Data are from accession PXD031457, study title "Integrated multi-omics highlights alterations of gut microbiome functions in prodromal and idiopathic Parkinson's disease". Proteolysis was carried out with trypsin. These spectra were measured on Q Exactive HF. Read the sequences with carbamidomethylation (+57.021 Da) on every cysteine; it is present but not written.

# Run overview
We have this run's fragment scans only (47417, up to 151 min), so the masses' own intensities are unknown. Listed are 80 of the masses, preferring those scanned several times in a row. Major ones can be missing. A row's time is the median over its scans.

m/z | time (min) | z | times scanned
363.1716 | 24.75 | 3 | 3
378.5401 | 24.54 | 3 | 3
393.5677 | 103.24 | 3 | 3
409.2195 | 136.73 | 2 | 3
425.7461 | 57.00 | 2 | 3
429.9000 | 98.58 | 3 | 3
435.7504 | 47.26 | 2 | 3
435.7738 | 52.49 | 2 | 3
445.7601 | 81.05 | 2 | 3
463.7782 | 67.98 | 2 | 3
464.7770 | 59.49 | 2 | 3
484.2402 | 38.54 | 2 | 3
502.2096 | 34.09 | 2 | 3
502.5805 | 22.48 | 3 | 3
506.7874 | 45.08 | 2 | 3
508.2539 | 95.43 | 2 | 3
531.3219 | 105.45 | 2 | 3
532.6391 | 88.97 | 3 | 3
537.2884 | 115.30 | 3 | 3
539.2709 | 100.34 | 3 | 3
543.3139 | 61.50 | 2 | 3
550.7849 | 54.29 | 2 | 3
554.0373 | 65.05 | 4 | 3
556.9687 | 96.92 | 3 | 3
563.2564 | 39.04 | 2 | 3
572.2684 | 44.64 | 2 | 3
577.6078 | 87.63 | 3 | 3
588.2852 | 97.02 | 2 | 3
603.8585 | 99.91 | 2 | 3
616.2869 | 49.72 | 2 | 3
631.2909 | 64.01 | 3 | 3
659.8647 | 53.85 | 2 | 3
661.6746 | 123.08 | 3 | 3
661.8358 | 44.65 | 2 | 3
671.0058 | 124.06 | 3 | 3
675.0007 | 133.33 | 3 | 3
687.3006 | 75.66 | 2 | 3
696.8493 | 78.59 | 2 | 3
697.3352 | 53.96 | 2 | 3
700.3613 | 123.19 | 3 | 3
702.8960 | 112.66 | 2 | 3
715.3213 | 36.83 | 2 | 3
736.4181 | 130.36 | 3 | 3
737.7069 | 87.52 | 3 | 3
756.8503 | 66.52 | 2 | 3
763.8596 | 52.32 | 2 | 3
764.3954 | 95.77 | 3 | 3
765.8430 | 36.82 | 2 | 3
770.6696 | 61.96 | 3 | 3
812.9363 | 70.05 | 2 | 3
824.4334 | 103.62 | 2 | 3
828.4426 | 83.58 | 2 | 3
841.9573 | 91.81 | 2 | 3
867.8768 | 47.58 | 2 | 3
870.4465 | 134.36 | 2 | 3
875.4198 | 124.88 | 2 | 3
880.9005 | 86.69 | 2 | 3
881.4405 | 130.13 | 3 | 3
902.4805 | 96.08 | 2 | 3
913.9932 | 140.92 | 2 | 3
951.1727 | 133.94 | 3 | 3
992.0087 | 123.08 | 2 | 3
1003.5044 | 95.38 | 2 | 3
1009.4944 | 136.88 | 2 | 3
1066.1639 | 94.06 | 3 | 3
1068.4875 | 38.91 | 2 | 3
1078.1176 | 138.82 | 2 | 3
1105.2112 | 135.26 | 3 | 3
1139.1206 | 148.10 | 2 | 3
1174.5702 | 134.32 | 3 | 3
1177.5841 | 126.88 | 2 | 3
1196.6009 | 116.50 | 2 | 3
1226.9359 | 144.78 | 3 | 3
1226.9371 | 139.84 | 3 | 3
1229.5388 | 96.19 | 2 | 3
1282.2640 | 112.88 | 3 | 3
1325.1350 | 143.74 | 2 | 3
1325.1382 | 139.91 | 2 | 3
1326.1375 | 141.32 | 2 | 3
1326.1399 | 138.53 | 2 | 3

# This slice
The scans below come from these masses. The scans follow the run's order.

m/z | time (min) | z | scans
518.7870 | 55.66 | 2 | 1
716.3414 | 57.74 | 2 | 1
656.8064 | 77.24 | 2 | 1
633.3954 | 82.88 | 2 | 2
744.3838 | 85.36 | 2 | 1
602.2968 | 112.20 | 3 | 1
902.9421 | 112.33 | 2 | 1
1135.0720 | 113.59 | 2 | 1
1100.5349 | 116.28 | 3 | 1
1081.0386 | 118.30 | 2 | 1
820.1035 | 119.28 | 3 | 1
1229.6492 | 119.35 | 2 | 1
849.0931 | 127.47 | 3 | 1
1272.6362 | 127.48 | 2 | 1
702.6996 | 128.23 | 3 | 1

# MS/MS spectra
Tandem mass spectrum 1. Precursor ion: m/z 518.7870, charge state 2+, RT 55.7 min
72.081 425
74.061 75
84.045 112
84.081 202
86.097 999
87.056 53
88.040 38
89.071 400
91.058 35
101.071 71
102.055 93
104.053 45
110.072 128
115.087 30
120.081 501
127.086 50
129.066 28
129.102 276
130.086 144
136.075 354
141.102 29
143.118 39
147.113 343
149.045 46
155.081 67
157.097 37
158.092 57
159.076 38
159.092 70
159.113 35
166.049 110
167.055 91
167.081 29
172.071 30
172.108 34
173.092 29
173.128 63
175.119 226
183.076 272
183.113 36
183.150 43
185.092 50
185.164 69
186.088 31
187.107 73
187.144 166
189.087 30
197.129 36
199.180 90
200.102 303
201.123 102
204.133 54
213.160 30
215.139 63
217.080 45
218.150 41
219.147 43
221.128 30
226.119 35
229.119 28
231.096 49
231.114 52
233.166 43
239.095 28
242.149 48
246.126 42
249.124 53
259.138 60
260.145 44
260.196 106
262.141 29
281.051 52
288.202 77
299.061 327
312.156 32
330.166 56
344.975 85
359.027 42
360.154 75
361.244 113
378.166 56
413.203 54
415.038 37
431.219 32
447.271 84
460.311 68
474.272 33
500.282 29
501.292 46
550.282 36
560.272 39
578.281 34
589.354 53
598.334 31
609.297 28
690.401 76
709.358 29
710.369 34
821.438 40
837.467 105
Peak assignments: 147.11: y1, 260.20: y2, 361.24: y3, 460.31: y4, 589.35: y5, 690.40: y6, 837.47: y7, 200.10: b2, 129.10: y1-18, 130.09: y1-17, 183.08: b2-17, 172.11: a2, 312.16: int. TEV-18, 330.17: int. TEV, 360.15: int. FTE-18, 378.17: int. FTE, 72.08: imm V, 74.06: imm T, 84.05: imm E-18, 84.08: imm K-17, 86.10: imm L/I, 101.07: imm Q, 102.06: imm E, 120.08: imm F
Proposed sequence: AQFTEVTIK
Assignment confidence: 0.99

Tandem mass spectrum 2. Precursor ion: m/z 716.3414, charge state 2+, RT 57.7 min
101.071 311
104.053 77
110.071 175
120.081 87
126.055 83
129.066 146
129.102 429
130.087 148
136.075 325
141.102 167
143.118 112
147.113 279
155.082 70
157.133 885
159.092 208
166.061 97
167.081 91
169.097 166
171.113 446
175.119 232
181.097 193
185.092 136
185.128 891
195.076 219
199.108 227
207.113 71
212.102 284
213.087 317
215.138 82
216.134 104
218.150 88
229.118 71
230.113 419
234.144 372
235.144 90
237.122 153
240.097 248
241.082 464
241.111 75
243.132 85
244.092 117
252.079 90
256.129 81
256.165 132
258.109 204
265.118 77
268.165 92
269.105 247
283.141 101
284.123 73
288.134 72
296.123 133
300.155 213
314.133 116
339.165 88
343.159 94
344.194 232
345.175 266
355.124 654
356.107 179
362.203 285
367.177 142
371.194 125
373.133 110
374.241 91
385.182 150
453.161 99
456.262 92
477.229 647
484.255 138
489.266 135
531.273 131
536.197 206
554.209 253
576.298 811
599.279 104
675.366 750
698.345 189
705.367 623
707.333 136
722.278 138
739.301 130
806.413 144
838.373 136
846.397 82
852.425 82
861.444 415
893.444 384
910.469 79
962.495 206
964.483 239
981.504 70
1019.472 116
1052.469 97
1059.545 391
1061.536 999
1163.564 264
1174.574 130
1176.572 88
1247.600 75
Peak assignments: 147.11: y1, 234.14: y2, 362.20: y3, 477.23: y4, 576.30: y5, 675.37: y6, 861.44: y7, 962.50: y8, 1059.55: y9, 1174.57: y10, 258.11: b2, 373.13: b3, 129.10: y1-18, 130.09: y1-17, 216.13: y2-18, 344.19: y3-18, 345.18: y3-17, 240.10: b2-18, 241.08: b2-17, 355.12: b3-18, 356.11: b3-17, 453.16: b4-17, 554.21: b5-17, 739.30: b6-18, 838.37: b7-18, 1052.47: b9-18, 101.07: a1, 230.11: a2, 707.33: precursor-18^2, 296.12: int. DPT-18, 314.13: int. DPT, 343.16: int. VDQ, 484.26: int. PTWV, 698.35: int. PTWVVD, 159.09: imm W
Proposed sequence: QEDPTWVVDQSK
Assignment confidence: 0.99

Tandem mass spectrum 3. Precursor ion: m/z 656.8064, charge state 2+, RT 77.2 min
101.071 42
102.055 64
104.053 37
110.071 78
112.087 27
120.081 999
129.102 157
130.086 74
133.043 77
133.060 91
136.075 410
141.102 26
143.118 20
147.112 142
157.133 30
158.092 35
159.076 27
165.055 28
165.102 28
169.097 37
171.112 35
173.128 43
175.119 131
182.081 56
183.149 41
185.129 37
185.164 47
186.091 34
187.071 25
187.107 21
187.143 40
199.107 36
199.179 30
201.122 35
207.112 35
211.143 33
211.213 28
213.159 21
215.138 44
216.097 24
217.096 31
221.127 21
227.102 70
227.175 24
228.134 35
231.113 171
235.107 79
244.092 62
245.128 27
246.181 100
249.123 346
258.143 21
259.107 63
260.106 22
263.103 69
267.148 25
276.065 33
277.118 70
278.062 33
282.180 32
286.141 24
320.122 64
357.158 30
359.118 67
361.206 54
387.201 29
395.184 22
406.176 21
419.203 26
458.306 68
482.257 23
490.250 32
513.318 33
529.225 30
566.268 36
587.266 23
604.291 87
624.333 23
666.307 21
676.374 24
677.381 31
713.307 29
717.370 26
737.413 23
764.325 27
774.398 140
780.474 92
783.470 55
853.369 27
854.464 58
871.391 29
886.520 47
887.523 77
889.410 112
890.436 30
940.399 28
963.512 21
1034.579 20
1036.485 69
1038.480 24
Peak assignments: no ion series assigned
Proposed sequence: unassigned

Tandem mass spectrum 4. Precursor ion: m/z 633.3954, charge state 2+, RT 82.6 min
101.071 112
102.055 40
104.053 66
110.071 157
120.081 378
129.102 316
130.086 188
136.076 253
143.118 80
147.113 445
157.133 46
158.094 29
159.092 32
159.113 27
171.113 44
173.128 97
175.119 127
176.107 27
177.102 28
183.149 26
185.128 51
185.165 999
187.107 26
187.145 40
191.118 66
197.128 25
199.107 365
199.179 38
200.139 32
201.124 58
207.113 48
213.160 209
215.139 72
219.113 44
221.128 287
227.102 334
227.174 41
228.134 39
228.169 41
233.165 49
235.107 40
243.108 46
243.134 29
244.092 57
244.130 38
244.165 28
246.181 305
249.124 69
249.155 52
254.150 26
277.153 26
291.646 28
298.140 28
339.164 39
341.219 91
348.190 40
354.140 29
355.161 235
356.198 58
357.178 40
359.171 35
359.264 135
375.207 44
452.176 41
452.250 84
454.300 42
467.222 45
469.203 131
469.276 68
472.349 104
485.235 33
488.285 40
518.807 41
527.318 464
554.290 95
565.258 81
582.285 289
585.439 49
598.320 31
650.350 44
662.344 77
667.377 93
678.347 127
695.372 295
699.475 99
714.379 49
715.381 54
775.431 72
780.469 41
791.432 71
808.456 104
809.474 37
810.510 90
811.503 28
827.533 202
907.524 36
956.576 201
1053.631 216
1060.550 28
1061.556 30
Peak assignments: 147.11: y1, 246.18: y2, 359.26: y3, 472.35: y4, 585.44: y5, 699.48: y6, 827.53: y7, 956.58: y8, 1053.63: y9, 527.32: y9^2, 213.16: b2, 907.52: b8, 129.10: y1-18, 130.09: y1-17, 228.17: y2-18, 810.51: y7-17, 518.81: y9-17^2, 185.17: a2, 341.22: int. NLL, 355.16: int. PEQ, 454.30: int. NLLI, 469.20: int. PEQN, 469.28: int. QNLL, 485.24: int. EQNL, 582.29: int. PEQNL, 695.37: int. PEQNLL, 101.07: imm Q, 102.06: imm E
Proposed sequence: VIPEQNLLIVK
Assignment confidence: 0.99

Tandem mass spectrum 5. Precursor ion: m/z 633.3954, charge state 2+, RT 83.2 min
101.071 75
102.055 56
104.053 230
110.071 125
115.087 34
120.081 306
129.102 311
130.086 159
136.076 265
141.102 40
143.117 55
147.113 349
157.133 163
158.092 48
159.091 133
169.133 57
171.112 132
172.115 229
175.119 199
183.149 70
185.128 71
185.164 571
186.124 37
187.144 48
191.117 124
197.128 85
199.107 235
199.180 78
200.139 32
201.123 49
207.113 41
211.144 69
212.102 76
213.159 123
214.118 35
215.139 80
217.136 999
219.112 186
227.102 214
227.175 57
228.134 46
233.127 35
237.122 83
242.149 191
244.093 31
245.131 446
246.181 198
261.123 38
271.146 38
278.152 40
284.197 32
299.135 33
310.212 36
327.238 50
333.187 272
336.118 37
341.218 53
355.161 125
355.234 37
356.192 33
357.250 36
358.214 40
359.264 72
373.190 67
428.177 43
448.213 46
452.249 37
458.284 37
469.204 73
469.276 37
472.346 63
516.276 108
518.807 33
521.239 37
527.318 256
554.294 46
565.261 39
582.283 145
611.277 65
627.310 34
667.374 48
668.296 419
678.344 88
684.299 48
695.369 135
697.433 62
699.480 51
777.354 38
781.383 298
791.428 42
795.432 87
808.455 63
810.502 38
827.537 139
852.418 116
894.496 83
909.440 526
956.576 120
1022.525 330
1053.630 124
The same precursor as scan 4. The peaks in common include that scan's y2, y3, y4, y6, y7, y8, y9 and y9^2.
Peak assignments: 147.11: y1, 246.18: y2, 359.26: y3, 472.35: y4, 699.48: y6, 827.54: y7, 956.58: y8, 1053.63: y9, 527.32: y9^2, 213.16: b2, 310.21: b3, 129.10: y1-18, 130.09: y1-17, 810.50: y7-17, 518.81: y9-17^2, 185.16: a2, 101.07: imm Q, 102.06: imm E
Proposed sequence: VIPEQNLLIVK
Assignment confidence: 0.98

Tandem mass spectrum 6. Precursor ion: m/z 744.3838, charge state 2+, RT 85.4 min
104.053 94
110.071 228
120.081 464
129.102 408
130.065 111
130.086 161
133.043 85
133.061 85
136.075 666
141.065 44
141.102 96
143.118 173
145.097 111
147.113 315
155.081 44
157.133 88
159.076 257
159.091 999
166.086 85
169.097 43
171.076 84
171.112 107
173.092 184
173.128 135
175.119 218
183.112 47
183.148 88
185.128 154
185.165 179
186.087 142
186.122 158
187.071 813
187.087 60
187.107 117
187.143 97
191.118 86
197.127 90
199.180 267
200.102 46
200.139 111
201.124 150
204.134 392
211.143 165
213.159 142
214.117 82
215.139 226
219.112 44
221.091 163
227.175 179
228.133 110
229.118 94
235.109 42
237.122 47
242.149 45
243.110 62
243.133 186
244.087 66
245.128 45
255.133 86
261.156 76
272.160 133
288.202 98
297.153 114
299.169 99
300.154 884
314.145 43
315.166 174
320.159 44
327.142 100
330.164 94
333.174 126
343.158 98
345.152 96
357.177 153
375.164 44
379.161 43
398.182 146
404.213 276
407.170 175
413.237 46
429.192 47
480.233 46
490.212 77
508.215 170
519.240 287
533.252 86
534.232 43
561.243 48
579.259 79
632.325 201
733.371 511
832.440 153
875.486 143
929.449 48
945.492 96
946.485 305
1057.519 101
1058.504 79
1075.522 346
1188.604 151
Peak assignments: 147.11: y1, 204.13: y2, 333.17: y3, 404.21: y4, 519.24: y5, 632.33: y6, 733.37: y7, 832.44: y8, 946.49: y9, 1075.52: y10, 1188.60: y11, 187.07: b2, 300.15: b3, 413.24: b4, 129.10: y1-18, 130.09: y1-17, 186.12: y2-18, 187.11: y2-17, 315.17: y3-18, 929.45: y9-17, 1057.52: y10-18, 1058.50: y10-17, 159.08: a2, 272.16: a3, 330.16: int. TLD, 343.16: int. ENV, 357.18: int. LEN
Proposed sequence: N(deam)ALLENVTLDAEGK
Assignment confidence: 0.98

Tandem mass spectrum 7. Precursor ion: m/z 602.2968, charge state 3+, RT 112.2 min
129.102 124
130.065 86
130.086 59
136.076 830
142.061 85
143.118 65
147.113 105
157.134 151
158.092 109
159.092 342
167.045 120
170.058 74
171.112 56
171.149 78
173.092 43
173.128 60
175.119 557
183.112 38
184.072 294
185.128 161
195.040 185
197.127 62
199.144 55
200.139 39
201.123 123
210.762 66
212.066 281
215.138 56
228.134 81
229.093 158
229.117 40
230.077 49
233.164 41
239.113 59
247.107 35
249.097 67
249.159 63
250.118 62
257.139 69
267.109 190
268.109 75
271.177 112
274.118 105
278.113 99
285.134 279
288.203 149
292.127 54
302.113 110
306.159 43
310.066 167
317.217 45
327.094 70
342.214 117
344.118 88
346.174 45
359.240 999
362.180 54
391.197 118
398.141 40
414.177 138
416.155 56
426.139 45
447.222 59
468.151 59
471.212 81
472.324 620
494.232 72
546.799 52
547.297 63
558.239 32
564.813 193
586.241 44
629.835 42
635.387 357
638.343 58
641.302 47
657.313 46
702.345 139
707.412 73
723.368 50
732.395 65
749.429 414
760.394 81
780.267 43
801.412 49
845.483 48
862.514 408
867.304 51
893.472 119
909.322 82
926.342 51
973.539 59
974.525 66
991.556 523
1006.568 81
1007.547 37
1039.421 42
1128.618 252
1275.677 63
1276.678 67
Peak assignments: 175.12: y1, 288.20: y2, 359.24: y3, 472.32: y4, 635.39: y5, 749.43: y6, 862.51: y7, 991.56: y8, 1128.62: y9, 564.81: y9^2, 1275.68: y10, 638.34: y10^2, 229.09: b2, 344.12: b3, 158.09: y1-17, 271.18: y2-17, 342.21: y3-17, 845.48: y7-17, 973.54: y8-18, 974.53: y8-17, 629.84: y10-17^2, 212.07: b2-17, 327.09: b3-17, 926.34: b7-17, 1039.42: b8-17, 157.13: int. IA-28, 185.13: int. IA, 200.14: int. LN-28, 228.13: int. LN, 230.08: int. ND, 239.11: int. HE-28, 249.10: int. HE-18, 250.12: int. NY-28, 257.14: int. FH-28, 267.11: int. HE, 274.12: int. DW-28, 278.11: int. NY, 285.13: int. FH, 302.11: int. DW, 391.20: int. LNY, 414.18: int. FHE, 416.16: int. NDW, 471.21: int. WFH, 494.23: int. HELN, 586.24: int. DWFH, 136.08: imm Y, 159.09: imm W, 1276.68: y10+i
Proposed sequence: NNDWFHELNYIALR
Assignment confidence: 0.99

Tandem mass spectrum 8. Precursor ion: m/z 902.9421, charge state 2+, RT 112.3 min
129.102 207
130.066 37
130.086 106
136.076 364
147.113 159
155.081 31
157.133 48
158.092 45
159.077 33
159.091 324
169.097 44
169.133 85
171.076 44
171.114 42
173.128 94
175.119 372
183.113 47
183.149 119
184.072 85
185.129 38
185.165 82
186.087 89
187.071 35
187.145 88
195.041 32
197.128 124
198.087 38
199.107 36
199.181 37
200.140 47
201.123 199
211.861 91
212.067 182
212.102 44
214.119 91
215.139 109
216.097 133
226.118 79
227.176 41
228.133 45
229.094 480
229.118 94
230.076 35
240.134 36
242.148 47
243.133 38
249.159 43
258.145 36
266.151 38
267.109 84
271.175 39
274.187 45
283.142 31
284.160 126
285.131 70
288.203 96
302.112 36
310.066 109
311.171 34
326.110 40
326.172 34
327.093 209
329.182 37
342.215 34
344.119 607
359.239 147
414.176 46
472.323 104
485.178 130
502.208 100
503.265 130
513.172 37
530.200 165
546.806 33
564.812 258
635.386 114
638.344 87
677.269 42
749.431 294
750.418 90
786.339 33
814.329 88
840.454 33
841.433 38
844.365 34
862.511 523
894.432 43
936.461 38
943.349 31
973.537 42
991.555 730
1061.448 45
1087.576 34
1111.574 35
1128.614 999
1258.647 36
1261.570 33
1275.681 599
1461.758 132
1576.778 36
Same neutral mass as scan 7, in a different charge state and at about the same time. Recurring here: scan 7's y5, y6, y7, y8, y9, y9^2, y10 and y10^2.
Peak assignments: 175.12: y1, 288.20: y2, 359.24: y3, 472.32: y4, 635.39: y5, 749.43: y6, 862.51: y7, 991.56: y8, 1128.61: y9, 564.81: y9^2, 1275.68: y10, 638.34: y10^2, 1461.76: y11, 1576.78: y12, 229.09: b2, 344.12: b3, 530.20: b4, 677.27: b5, 814.33: b6, 158.09: y1-17, 271.18: y2-17, 342.22: y3-17, 973.54: y8-18, 1258.65: y10-17, 212.07: b2-17, 326.11: b3-18, 327.09: b3-17, 513.17: b4-17, 894.43: precursor-17^2, 157.13: int. IA-28, 185.13: int. IA, 200.14: int. LN-28, 215.14: int. EL-28, 228.13: int. LN, 230.08: int. ND, 243.13: int. EL, 267.11: int. HE, 302.11: int. DW, 414.18: int. FHE, 136.08: imm Y, 159.09: imm W
Proposed sequence: NNDWFHELNYIALR
Assignment confidence: 0.99

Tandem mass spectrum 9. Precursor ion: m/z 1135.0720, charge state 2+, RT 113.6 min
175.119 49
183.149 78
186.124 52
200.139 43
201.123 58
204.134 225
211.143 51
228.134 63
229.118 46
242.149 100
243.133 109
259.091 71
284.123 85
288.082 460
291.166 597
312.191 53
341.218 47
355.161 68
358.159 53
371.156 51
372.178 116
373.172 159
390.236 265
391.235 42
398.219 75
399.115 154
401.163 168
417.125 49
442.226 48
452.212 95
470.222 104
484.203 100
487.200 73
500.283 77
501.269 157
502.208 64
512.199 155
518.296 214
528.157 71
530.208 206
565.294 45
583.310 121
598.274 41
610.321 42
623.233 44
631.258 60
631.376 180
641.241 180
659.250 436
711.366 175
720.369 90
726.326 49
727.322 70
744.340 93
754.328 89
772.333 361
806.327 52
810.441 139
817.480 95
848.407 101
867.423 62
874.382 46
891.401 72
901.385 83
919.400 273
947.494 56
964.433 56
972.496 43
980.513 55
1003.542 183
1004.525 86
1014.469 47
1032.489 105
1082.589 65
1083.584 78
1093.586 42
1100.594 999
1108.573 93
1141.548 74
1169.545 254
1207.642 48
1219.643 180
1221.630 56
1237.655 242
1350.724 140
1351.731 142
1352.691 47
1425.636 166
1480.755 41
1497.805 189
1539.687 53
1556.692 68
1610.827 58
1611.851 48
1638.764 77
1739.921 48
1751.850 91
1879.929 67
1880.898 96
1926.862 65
Peak assignments: 204.13: y2, 291.17: y3, 390.24: y4, 518.30: y5, 631.38: y6, 817.48: y8, 1003.54: y10, 1100.59: y11, 1237.66: y12, 1350.72: y13, 1497.81: y14, 1739.92: y16, 288.08: b3, 401.16: b4, 530.21: b5, 659.25: b6, 772.33: b7, 919.40: b8, 1032.49: b9, 1169.55: b10, 1539.69: b14, 1638.76: b15, 1751.85: b16, 186.12: y2-18, 500.28: y5-18, 501.27: y5-17, 1082.59: y11-18, 1219.64: y12-18, 610.32: y12-18^2, 512.20: b5-18, 641.24: b6-18, 754.33: b7-18, 901.39: b8-18, 1014.47: b9-18, 867.42: b16-18^2, 373.17: a4, 631.26: a6, 744.34: a7, 1141.55: a10, 200.14: int. QV-28, 201.12: int. DL-28, 228.13: int. QV, 229.12: int. DL, 242.15: int. IQ, 243.13: int. LE, 259.09: int. EE, 284.12: int. PGE, 341.22: int. VIQ, 358.16: int. DLE, 371.16: int. PGES, 372.18: int. LEE, 398.22: int. FLH, 470.22: int. PGESV, 487.20: int. DLEE, 583.31: int. PGESVI, 1083.58: y11-18+i, 1351.73: y13+i
Proposed sequence: N(deam)GDLEEIFLHPGESVIQVSGK
Assignment confidence: 0.99

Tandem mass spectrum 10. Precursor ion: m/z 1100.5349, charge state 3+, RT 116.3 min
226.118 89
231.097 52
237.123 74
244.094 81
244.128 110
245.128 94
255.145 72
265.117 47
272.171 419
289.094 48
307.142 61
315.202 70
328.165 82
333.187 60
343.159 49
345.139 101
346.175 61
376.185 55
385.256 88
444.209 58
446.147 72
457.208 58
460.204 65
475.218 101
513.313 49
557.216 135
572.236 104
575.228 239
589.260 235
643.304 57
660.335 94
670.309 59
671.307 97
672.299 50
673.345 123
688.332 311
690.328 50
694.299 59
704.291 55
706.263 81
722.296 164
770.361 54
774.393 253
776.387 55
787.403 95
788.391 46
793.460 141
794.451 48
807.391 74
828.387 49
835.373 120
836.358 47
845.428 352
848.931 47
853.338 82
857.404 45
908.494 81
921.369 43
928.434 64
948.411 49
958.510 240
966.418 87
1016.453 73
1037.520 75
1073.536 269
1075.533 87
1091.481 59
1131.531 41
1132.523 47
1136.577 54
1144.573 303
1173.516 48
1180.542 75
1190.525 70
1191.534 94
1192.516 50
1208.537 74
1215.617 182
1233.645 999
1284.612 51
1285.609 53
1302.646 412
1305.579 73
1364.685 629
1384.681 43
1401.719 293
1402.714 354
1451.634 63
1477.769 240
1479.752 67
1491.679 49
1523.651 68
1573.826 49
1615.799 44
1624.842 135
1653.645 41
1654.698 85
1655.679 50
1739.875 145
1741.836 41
Peak assignments: 272.17: y2, 385.26: y3, 513.31: y4, 673.35: y5, 774.39: y6, 845.43: y7, 958.51: y8, 1073.54: y9, 1144.57: y10, 1215.62: y11, 1302.65: y12, 1401.72: y13, 265.12: b2, 1208.54: b12, 1305.58: b13, 255.15: y2-17, 1285.61: y12-17, 643.30: y12-17^2, 1384.68: y13-17, 706.26: b6-18, 1190.53: b12-18, 237.12: a2, 1180.54: a12, 328.17: int. PFT-18, 343.16: int. ENV, 345.14: int. TEN, 346.18: int. PFT, 444.21: int. TENV, 475.22: int. PFTE, 589.26: int. PFTEN, 688.33: int. PFTENV, 1191.53: b12-18+i, 1402.71: y13+i
Proposed sequence: TYTEDNGASLGVPFTENVVSAADIATCQLPR via the M+3 peak
Assignment confidence: 0.98

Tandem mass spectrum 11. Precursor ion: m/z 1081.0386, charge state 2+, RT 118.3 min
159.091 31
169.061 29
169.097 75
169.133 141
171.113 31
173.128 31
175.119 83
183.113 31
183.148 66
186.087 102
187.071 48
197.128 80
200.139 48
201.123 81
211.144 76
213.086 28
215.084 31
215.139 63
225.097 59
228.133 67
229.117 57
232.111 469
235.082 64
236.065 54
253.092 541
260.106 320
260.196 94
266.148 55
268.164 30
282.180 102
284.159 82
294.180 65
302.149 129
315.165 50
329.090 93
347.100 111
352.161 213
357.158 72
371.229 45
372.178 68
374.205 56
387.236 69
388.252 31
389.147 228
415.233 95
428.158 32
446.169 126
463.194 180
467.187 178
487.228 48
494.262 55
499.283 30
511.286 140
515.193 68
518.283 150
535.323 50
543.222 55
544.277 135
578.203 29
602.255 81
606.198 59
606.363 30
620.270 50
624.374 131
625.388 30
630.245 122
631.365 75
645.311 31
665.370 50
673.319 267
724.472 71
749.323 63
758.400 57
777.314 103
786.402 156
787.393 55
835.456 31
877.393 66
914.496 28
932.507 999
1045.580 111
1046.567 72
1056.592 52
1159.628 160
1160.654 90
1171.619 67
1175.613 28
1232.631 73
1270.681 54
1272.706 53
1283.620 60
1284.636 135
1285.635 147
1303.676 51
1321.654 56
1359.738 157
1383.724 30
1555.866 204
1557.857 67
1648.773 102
Peak assignments: 260.20: y2, 518.28: y4, 631.37: y5, 835.46: y7, 932.51: y8, 1045.58: y9, 1159.63: y10, 1272.71: y11, 1359.74: y12, 1555.87: y14, 260.11: b2, 389.15: b3, 446.17: b4, 606.20: b5, 371.23: y3-18, 914.50: y8-18, 428.16: b4-18, 232.11: a2, 578.20: a5, 266.15: int. PVS-18, 268.16: int. IPG, 284.16: int. PVS, 302.15: int. PGF, 315.17: int. SIN, 329.09: int. EGC-18, 347.10: int. EGC, 357.16: int. CPV, 372.18: int. IEE, 415.23: int. IPGF, 511.29: int. PVSIN, 544.28: int. PGFIE, 624.37: int. PVSINI, 673.32: int. PGFIEE
Proposed sequence: CVEGCPVSINIPGFIEEIK
Assignment confidence: 0.99

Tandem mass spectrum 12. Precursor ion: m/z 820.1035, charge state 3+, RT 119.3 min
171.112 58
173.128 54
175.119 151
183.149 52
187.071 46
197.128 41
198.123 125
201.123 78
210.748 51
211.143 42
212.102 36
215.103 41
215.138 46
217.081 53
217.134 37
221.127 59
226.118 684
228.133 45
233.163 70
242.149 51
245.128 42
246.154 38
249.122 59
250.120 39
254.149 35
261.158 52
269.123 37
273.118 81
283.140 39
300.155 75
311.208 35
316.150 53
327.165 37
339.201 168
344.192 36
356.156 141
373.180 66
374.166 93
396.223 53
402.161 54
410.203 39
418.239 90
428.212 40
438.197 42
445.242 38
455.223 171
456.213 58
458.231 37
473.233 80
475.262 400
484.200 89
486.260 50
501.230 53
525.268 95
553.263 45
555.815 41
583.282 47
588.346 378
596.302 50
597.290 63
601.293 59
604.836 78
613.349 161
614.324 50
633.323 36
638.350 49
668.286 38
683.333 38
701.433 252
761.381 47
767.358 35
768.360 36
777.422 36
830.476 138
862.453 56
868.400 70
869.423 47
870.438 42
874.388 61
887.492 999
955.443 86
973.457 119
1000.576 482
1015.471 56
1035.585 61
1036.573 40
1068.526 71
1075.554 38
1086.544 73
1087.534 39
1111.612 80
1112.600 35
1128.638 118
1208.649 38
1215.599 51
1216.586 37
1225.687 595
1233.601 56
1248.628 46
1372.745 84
Peak assignments: 175.12: y1, 418.24: y4, 475.26: y5, 588.35: y6, 701.43: y7, 830.48: y8, 887.49: y9, 1000.58: y10, 1128.64: y11, 1225.69: y12, 613.35: y12^2, 1372.75: y13, 273.12: b3, 374.17: b4, 473.23: b5, 601.29: b6, 874.39: b9, 973.46: b10, 1086.54: b11, 1233.60: b12, 344.19: y3-17, 458.23: y5-17, 1111.61: y11-17, 555.82: y11-18^2, 1208.65: y12-17, 604.84: y12-17^2, 356.16: b4-18, 455.22: b5-18, 456.21: b5-17, 583.28: b6-18, 955.44: b10-18, 1068.53: b11-18, 1215.60: b12-18, 1216.59: b12-17, 245.13: a3, 445.24: a5, 171.11: int. IG, 173.13: int. TV-28, 187.07: int. GE, 198.12: int. PQ-28, 201.12: int. TV, 215.10: int. DV, 217.08: int. TD, 226.12: int. PQ, 228.13: int. VQ, 233.16: int. LF-28, 242.15: int. QI, 261.16: int. LF, 300.16: int. IGE, 316.15: int. TDV, 339.20: int. PQI, 396.22: int. PQIG, 402.16: int. QGTD, 428.21: int. QIGE, 525.27: int. PQIGE, 638.35: int. PQIGEI
Proposed sequence: SGQTVQGTDVLFPQIGEIIGGSVR
Assignment confidence: 0.99

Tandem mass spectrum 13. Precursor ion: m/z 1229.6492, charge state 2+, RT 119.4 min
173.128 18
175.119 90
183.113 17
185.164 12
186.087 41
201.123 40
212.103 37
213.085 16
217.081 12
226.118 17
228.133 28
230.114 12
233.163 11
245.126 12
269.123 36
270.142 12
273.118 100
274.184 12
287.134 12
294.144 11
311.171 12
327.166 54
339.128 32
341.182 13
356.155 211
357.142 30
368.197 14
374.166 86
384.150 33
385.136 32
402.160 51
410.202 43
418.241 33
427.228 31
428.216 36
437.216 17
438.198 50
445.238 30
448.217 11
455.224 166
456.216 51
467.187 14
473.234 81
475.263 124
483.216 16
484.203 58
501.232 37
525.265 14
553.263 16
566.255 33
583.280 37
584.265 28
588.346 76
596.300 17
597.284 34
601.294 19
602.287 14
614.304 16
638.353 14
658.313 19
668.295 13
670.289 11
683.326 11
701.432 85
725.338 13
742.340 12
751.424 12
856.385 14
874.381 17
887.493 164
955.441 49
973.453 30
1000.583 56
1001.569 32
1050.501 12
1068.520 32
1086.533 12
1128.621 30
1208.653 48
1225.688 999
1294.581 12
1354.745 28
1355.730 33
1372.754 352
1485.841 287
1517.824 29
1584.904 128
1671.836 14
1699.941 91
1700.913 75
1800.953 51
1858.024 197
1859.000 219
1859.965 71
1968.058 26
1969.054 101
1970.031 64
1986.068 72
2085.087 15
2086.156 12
The same neutral mass as scan 12, in a different charge state and at about the same time. The peaks in common include that scan's y5, y6, y7, y9, y10, y11, y12 and y13.
Peak assignments: 175.12: y1, 274.18: y2, 418.24: y4, 475.26: y5, 588.35: y6, 701.43: y7, 887.49: y9, 1000.58: y10, 1128.62: y11, 1225.69: y12, 1372.75: y13, 1485.84: y14, 1584.90: y15, 1699.94: y16, 1800.95: y17, 1858.02: y18, 1986.07: y19, 273.12: b3, 374.17: b4, 473.23: b5, 601.29: b6, 658.31: b7, 874.38: b9, 973.45: b10, 1086.53: b11, 1208.65: y12-17, 1354.75: y13-18, 1355.73: y13-17, 1968.06: y19-18, 1969.05: y19-17, 356.16: b4-18, 357.14: b4-17, 455.22: b5-18, 456.22: b5-17, 583.28: b6-18, 584.27: b6-17, 742.34: b8-17, 856.39: b9-18, 955.44: b10-18, 1068.52: b11-18, 245.13: a3, 445.24: a5, 173.13: int. TV-28, 183.11: int. TV-18, 186.09: int. GQ, 201.12: int. TV, 212.10: int. QT-18, 217.08: int. TD, 226.12: int. PQ, 228.13: int. VQ, 230.11: int. QT, 269.12: int. GQT-18, 287.13: int. GQT, 402.16: int. QGTD, 428.22: int. QIGE, 525.27: int. PQIGE, 638.35: int. PQIGEI
Proposed sequence: SGQTVQGTDVLFPQIGEIIGGSVR
Assignment confidence: 0.99

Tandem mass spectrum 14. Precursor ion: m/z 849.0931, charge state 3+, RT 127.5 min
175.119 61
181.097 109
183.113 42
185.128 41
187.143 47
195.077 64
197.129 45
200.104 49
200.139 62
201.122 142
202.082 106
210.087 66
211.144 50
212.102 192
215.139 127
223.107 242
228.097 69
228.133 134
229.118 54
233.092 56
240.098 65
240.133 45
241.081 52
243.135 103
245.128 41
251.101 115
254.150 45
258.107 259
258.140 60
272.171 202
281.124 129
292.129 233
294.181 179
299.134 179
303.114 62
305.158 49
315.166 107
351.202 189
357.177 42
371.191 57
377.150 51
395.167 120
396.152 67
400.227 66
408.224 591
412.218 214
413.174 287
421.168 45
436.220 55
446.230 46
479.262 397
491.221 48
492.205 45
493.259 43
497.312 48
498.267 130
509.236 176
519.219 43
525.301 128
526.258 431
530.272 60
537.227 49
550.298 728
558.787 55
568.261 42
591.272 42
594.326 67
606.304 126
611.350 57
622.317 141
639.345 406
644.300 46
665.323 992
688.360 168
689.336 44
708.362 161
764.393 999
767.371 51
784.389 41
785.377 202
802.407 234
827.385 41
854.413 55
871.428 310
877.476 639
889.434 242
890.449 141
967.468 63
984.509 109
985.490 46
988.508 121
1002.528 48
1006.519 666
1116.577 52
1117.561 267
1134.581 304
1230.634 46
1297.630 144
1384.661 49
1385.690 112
Peak assignments: 294.18: y2, 351.20: y3, 408.22: y4, 479.26: y5, 240.13: y5^2, 550.30: y6, 665.32: y7, 764.39: y8, 877.48: y9, 1006.52: y10, 1134.58: y11, 1297.63: y12, 1384.66: y13, 212.10: b2, 299.13: b3, 413.17: b4, 526.26: b5, 639.35: b6, 802.41: b7, 889.43: b8, 1002.53: b9, 988.51: y10-18, 558.79: y11-18^2, 195.08: b2-17, 281.12: b3-18, 395.17: b4-18, 396.15: b4-17, 509.24: b5-17, 622.32: b6-17, 784.39: b7-18, 785.38: b7-17, 871.43: b8-18, 984.51: b9-18, 985.49: b9-17, 498.27: a5, 611.35: a6, 183.11: int. SI-18, 200.10: int. AAG, 200.14: int. NI-28, 201.12: int. SI, 202.08: int. SN, 215.14: int. EL-28, 223.11: int. YS-28, 228.13: int. NI, 233.09: int. YS-18, 240.10: int. QE-18, 243.14: int. EL, 251.10: int. YS, 258.11: int. QE, 292.13: int. YQ, 315.17: int. SNI, 357.18: int. VDAA, 371.19: int. QEL, 412.22: int. PSNI, 421.17: int. YQE, 525.30: int. PSNIL, 688.36: int. PSNILY
Proposed sequence: NPSNILYSIGTSYQELVDAAGGFK via the M+1 peak
Assignment confidence: 0.99

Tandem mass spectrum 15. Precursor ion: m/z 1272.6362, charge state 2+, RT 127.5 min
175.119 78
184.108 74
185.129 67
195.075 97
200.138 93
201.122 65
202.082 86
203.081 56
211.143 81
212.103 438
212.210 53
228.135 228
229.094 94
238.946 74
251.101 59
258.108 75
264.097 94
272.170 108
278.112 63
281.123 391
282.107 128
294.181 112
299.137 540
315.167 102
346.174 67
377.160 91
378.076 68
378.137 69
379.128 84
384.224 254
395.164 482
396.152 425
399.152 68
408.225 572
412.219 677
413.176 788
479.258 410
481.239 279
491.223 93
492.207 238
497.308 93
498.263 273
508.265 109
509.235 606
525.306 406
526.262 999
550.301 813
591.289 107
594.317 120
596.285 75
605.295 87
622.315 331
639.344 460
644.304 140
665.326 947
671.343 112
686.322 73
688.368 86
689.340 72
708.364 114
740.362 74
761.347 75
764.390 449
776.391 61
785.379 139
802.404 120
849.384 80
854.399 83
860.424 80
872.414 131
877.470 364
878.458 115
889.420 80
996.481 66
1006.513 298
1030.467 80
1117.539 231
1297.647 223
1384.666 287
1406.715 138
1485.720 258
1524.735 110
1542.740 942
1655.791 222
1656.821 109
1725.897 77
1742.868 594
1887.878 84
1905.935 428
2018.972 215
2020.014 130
Peak assignments: 294.18: y2, 408.23: y4, 479.26: y5, 550.30: y6, 665.33: y7, 764.39: y8, 877.47: y9, 1006.51: y10, 1297.65: y12, 1384.67: y13, 1485.72: y14, 1542.74: y15, 1742.87: y17, 1905.94: y18, 2018.97: y19, 212.10: b2, 299.14: b3, 413.18: b4, 526.26: b5, 639.34: b6, 802.40: b7, 1117.54: y11-17, 1524.74: y15-18, 1887.88: y18-18, 195.08: b2-17, 281.12: b3-18, 282.11: b3-17, 395.16: b4-18, 396.15: b4-17, 509.24: b5-17, 622.32: b6-17, 785.38: b7-17, 872.41: b8-17, 184.11: a2, 498.26: a5, 200.14: int. NI-28, 201.12: int. SI, 202.08: int. SN, 228.14: int. NI, 251.10: int. YS, 258.11: int. QE, 315.17: int. SNI, 412.22: int. PSNI, 525.31: int. PSNIL, 688.37: int. PSNILY
Proposed sequence: NPSNILYSIGTSYQELVDAAGGFK
Assignment confidence: 0.99

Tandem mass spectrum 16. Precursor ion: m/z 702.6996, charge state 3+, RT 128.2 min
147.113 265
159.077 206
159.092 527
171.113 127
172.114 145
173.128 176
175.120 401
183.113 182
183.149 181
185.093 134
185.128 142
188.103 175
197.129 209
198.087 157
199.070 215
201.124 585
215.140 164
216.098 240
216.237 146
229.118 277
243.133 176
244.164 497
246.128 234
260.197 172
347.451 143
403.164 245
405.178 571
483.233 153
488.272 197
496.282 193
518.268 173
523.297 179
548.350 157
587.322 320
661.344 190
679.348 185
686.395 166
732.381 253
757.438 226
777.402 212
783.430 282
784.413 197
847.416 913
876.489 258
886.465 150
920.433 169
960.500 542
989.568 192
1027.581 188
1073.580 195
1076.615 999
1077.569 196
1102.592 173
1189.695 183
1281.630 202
Peak assignments: 147.11: y1, 260.20: y2, 661.34: y6, 732.38: y7, 847.42: y8, 960.50: y9, 1073.58: y10, 405.18: b4, 518.27: b5, 920.43: b8, 185.09: b2-18, 403.16: int. LEC
Proposed sequence: TTMAILECILIDASANEIK
Assignment confidence: 0.99

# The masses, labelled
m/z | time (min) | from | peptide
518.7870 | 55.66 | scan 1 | AQFTEVTIK
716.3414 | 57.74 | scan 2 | QEDPTWVVDQSK
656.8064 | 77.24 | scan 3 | unassigned
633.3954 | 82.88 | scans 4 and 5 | VIPEQNLLIVK
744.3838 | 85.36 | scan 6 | N(deam)ALLENVTLDAEGK
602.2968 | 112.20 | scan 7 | NNDWFHELNYIALR
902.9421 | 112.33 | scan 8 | NNDWFHELNYIALR
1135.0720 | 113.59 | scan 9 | N(deam)GDLEEIFLHPGESVIQVSGK
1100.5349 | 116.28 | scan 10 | TYTEDNGASLGVPFTENVVSAADIATCQLPR via the M+3 peak
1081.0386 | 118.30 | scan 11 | CVEGCPVSINIPGFIEEIK
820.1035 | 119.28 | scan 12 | SGQTVQGTDVLFPQIGEIIGGSVR
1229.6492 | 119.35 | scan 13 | SGQTVQGTDVLFPQIGEIIGGSVR
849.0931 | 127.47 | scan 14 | NPSNILYSIGTSYQELVDAAGGFK via the M+1 peak
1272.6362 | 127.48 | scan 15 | NPSNILYSIGTSYQELVDAAGGFK
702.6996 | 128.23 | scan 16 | TTMAILECILIDASANEIK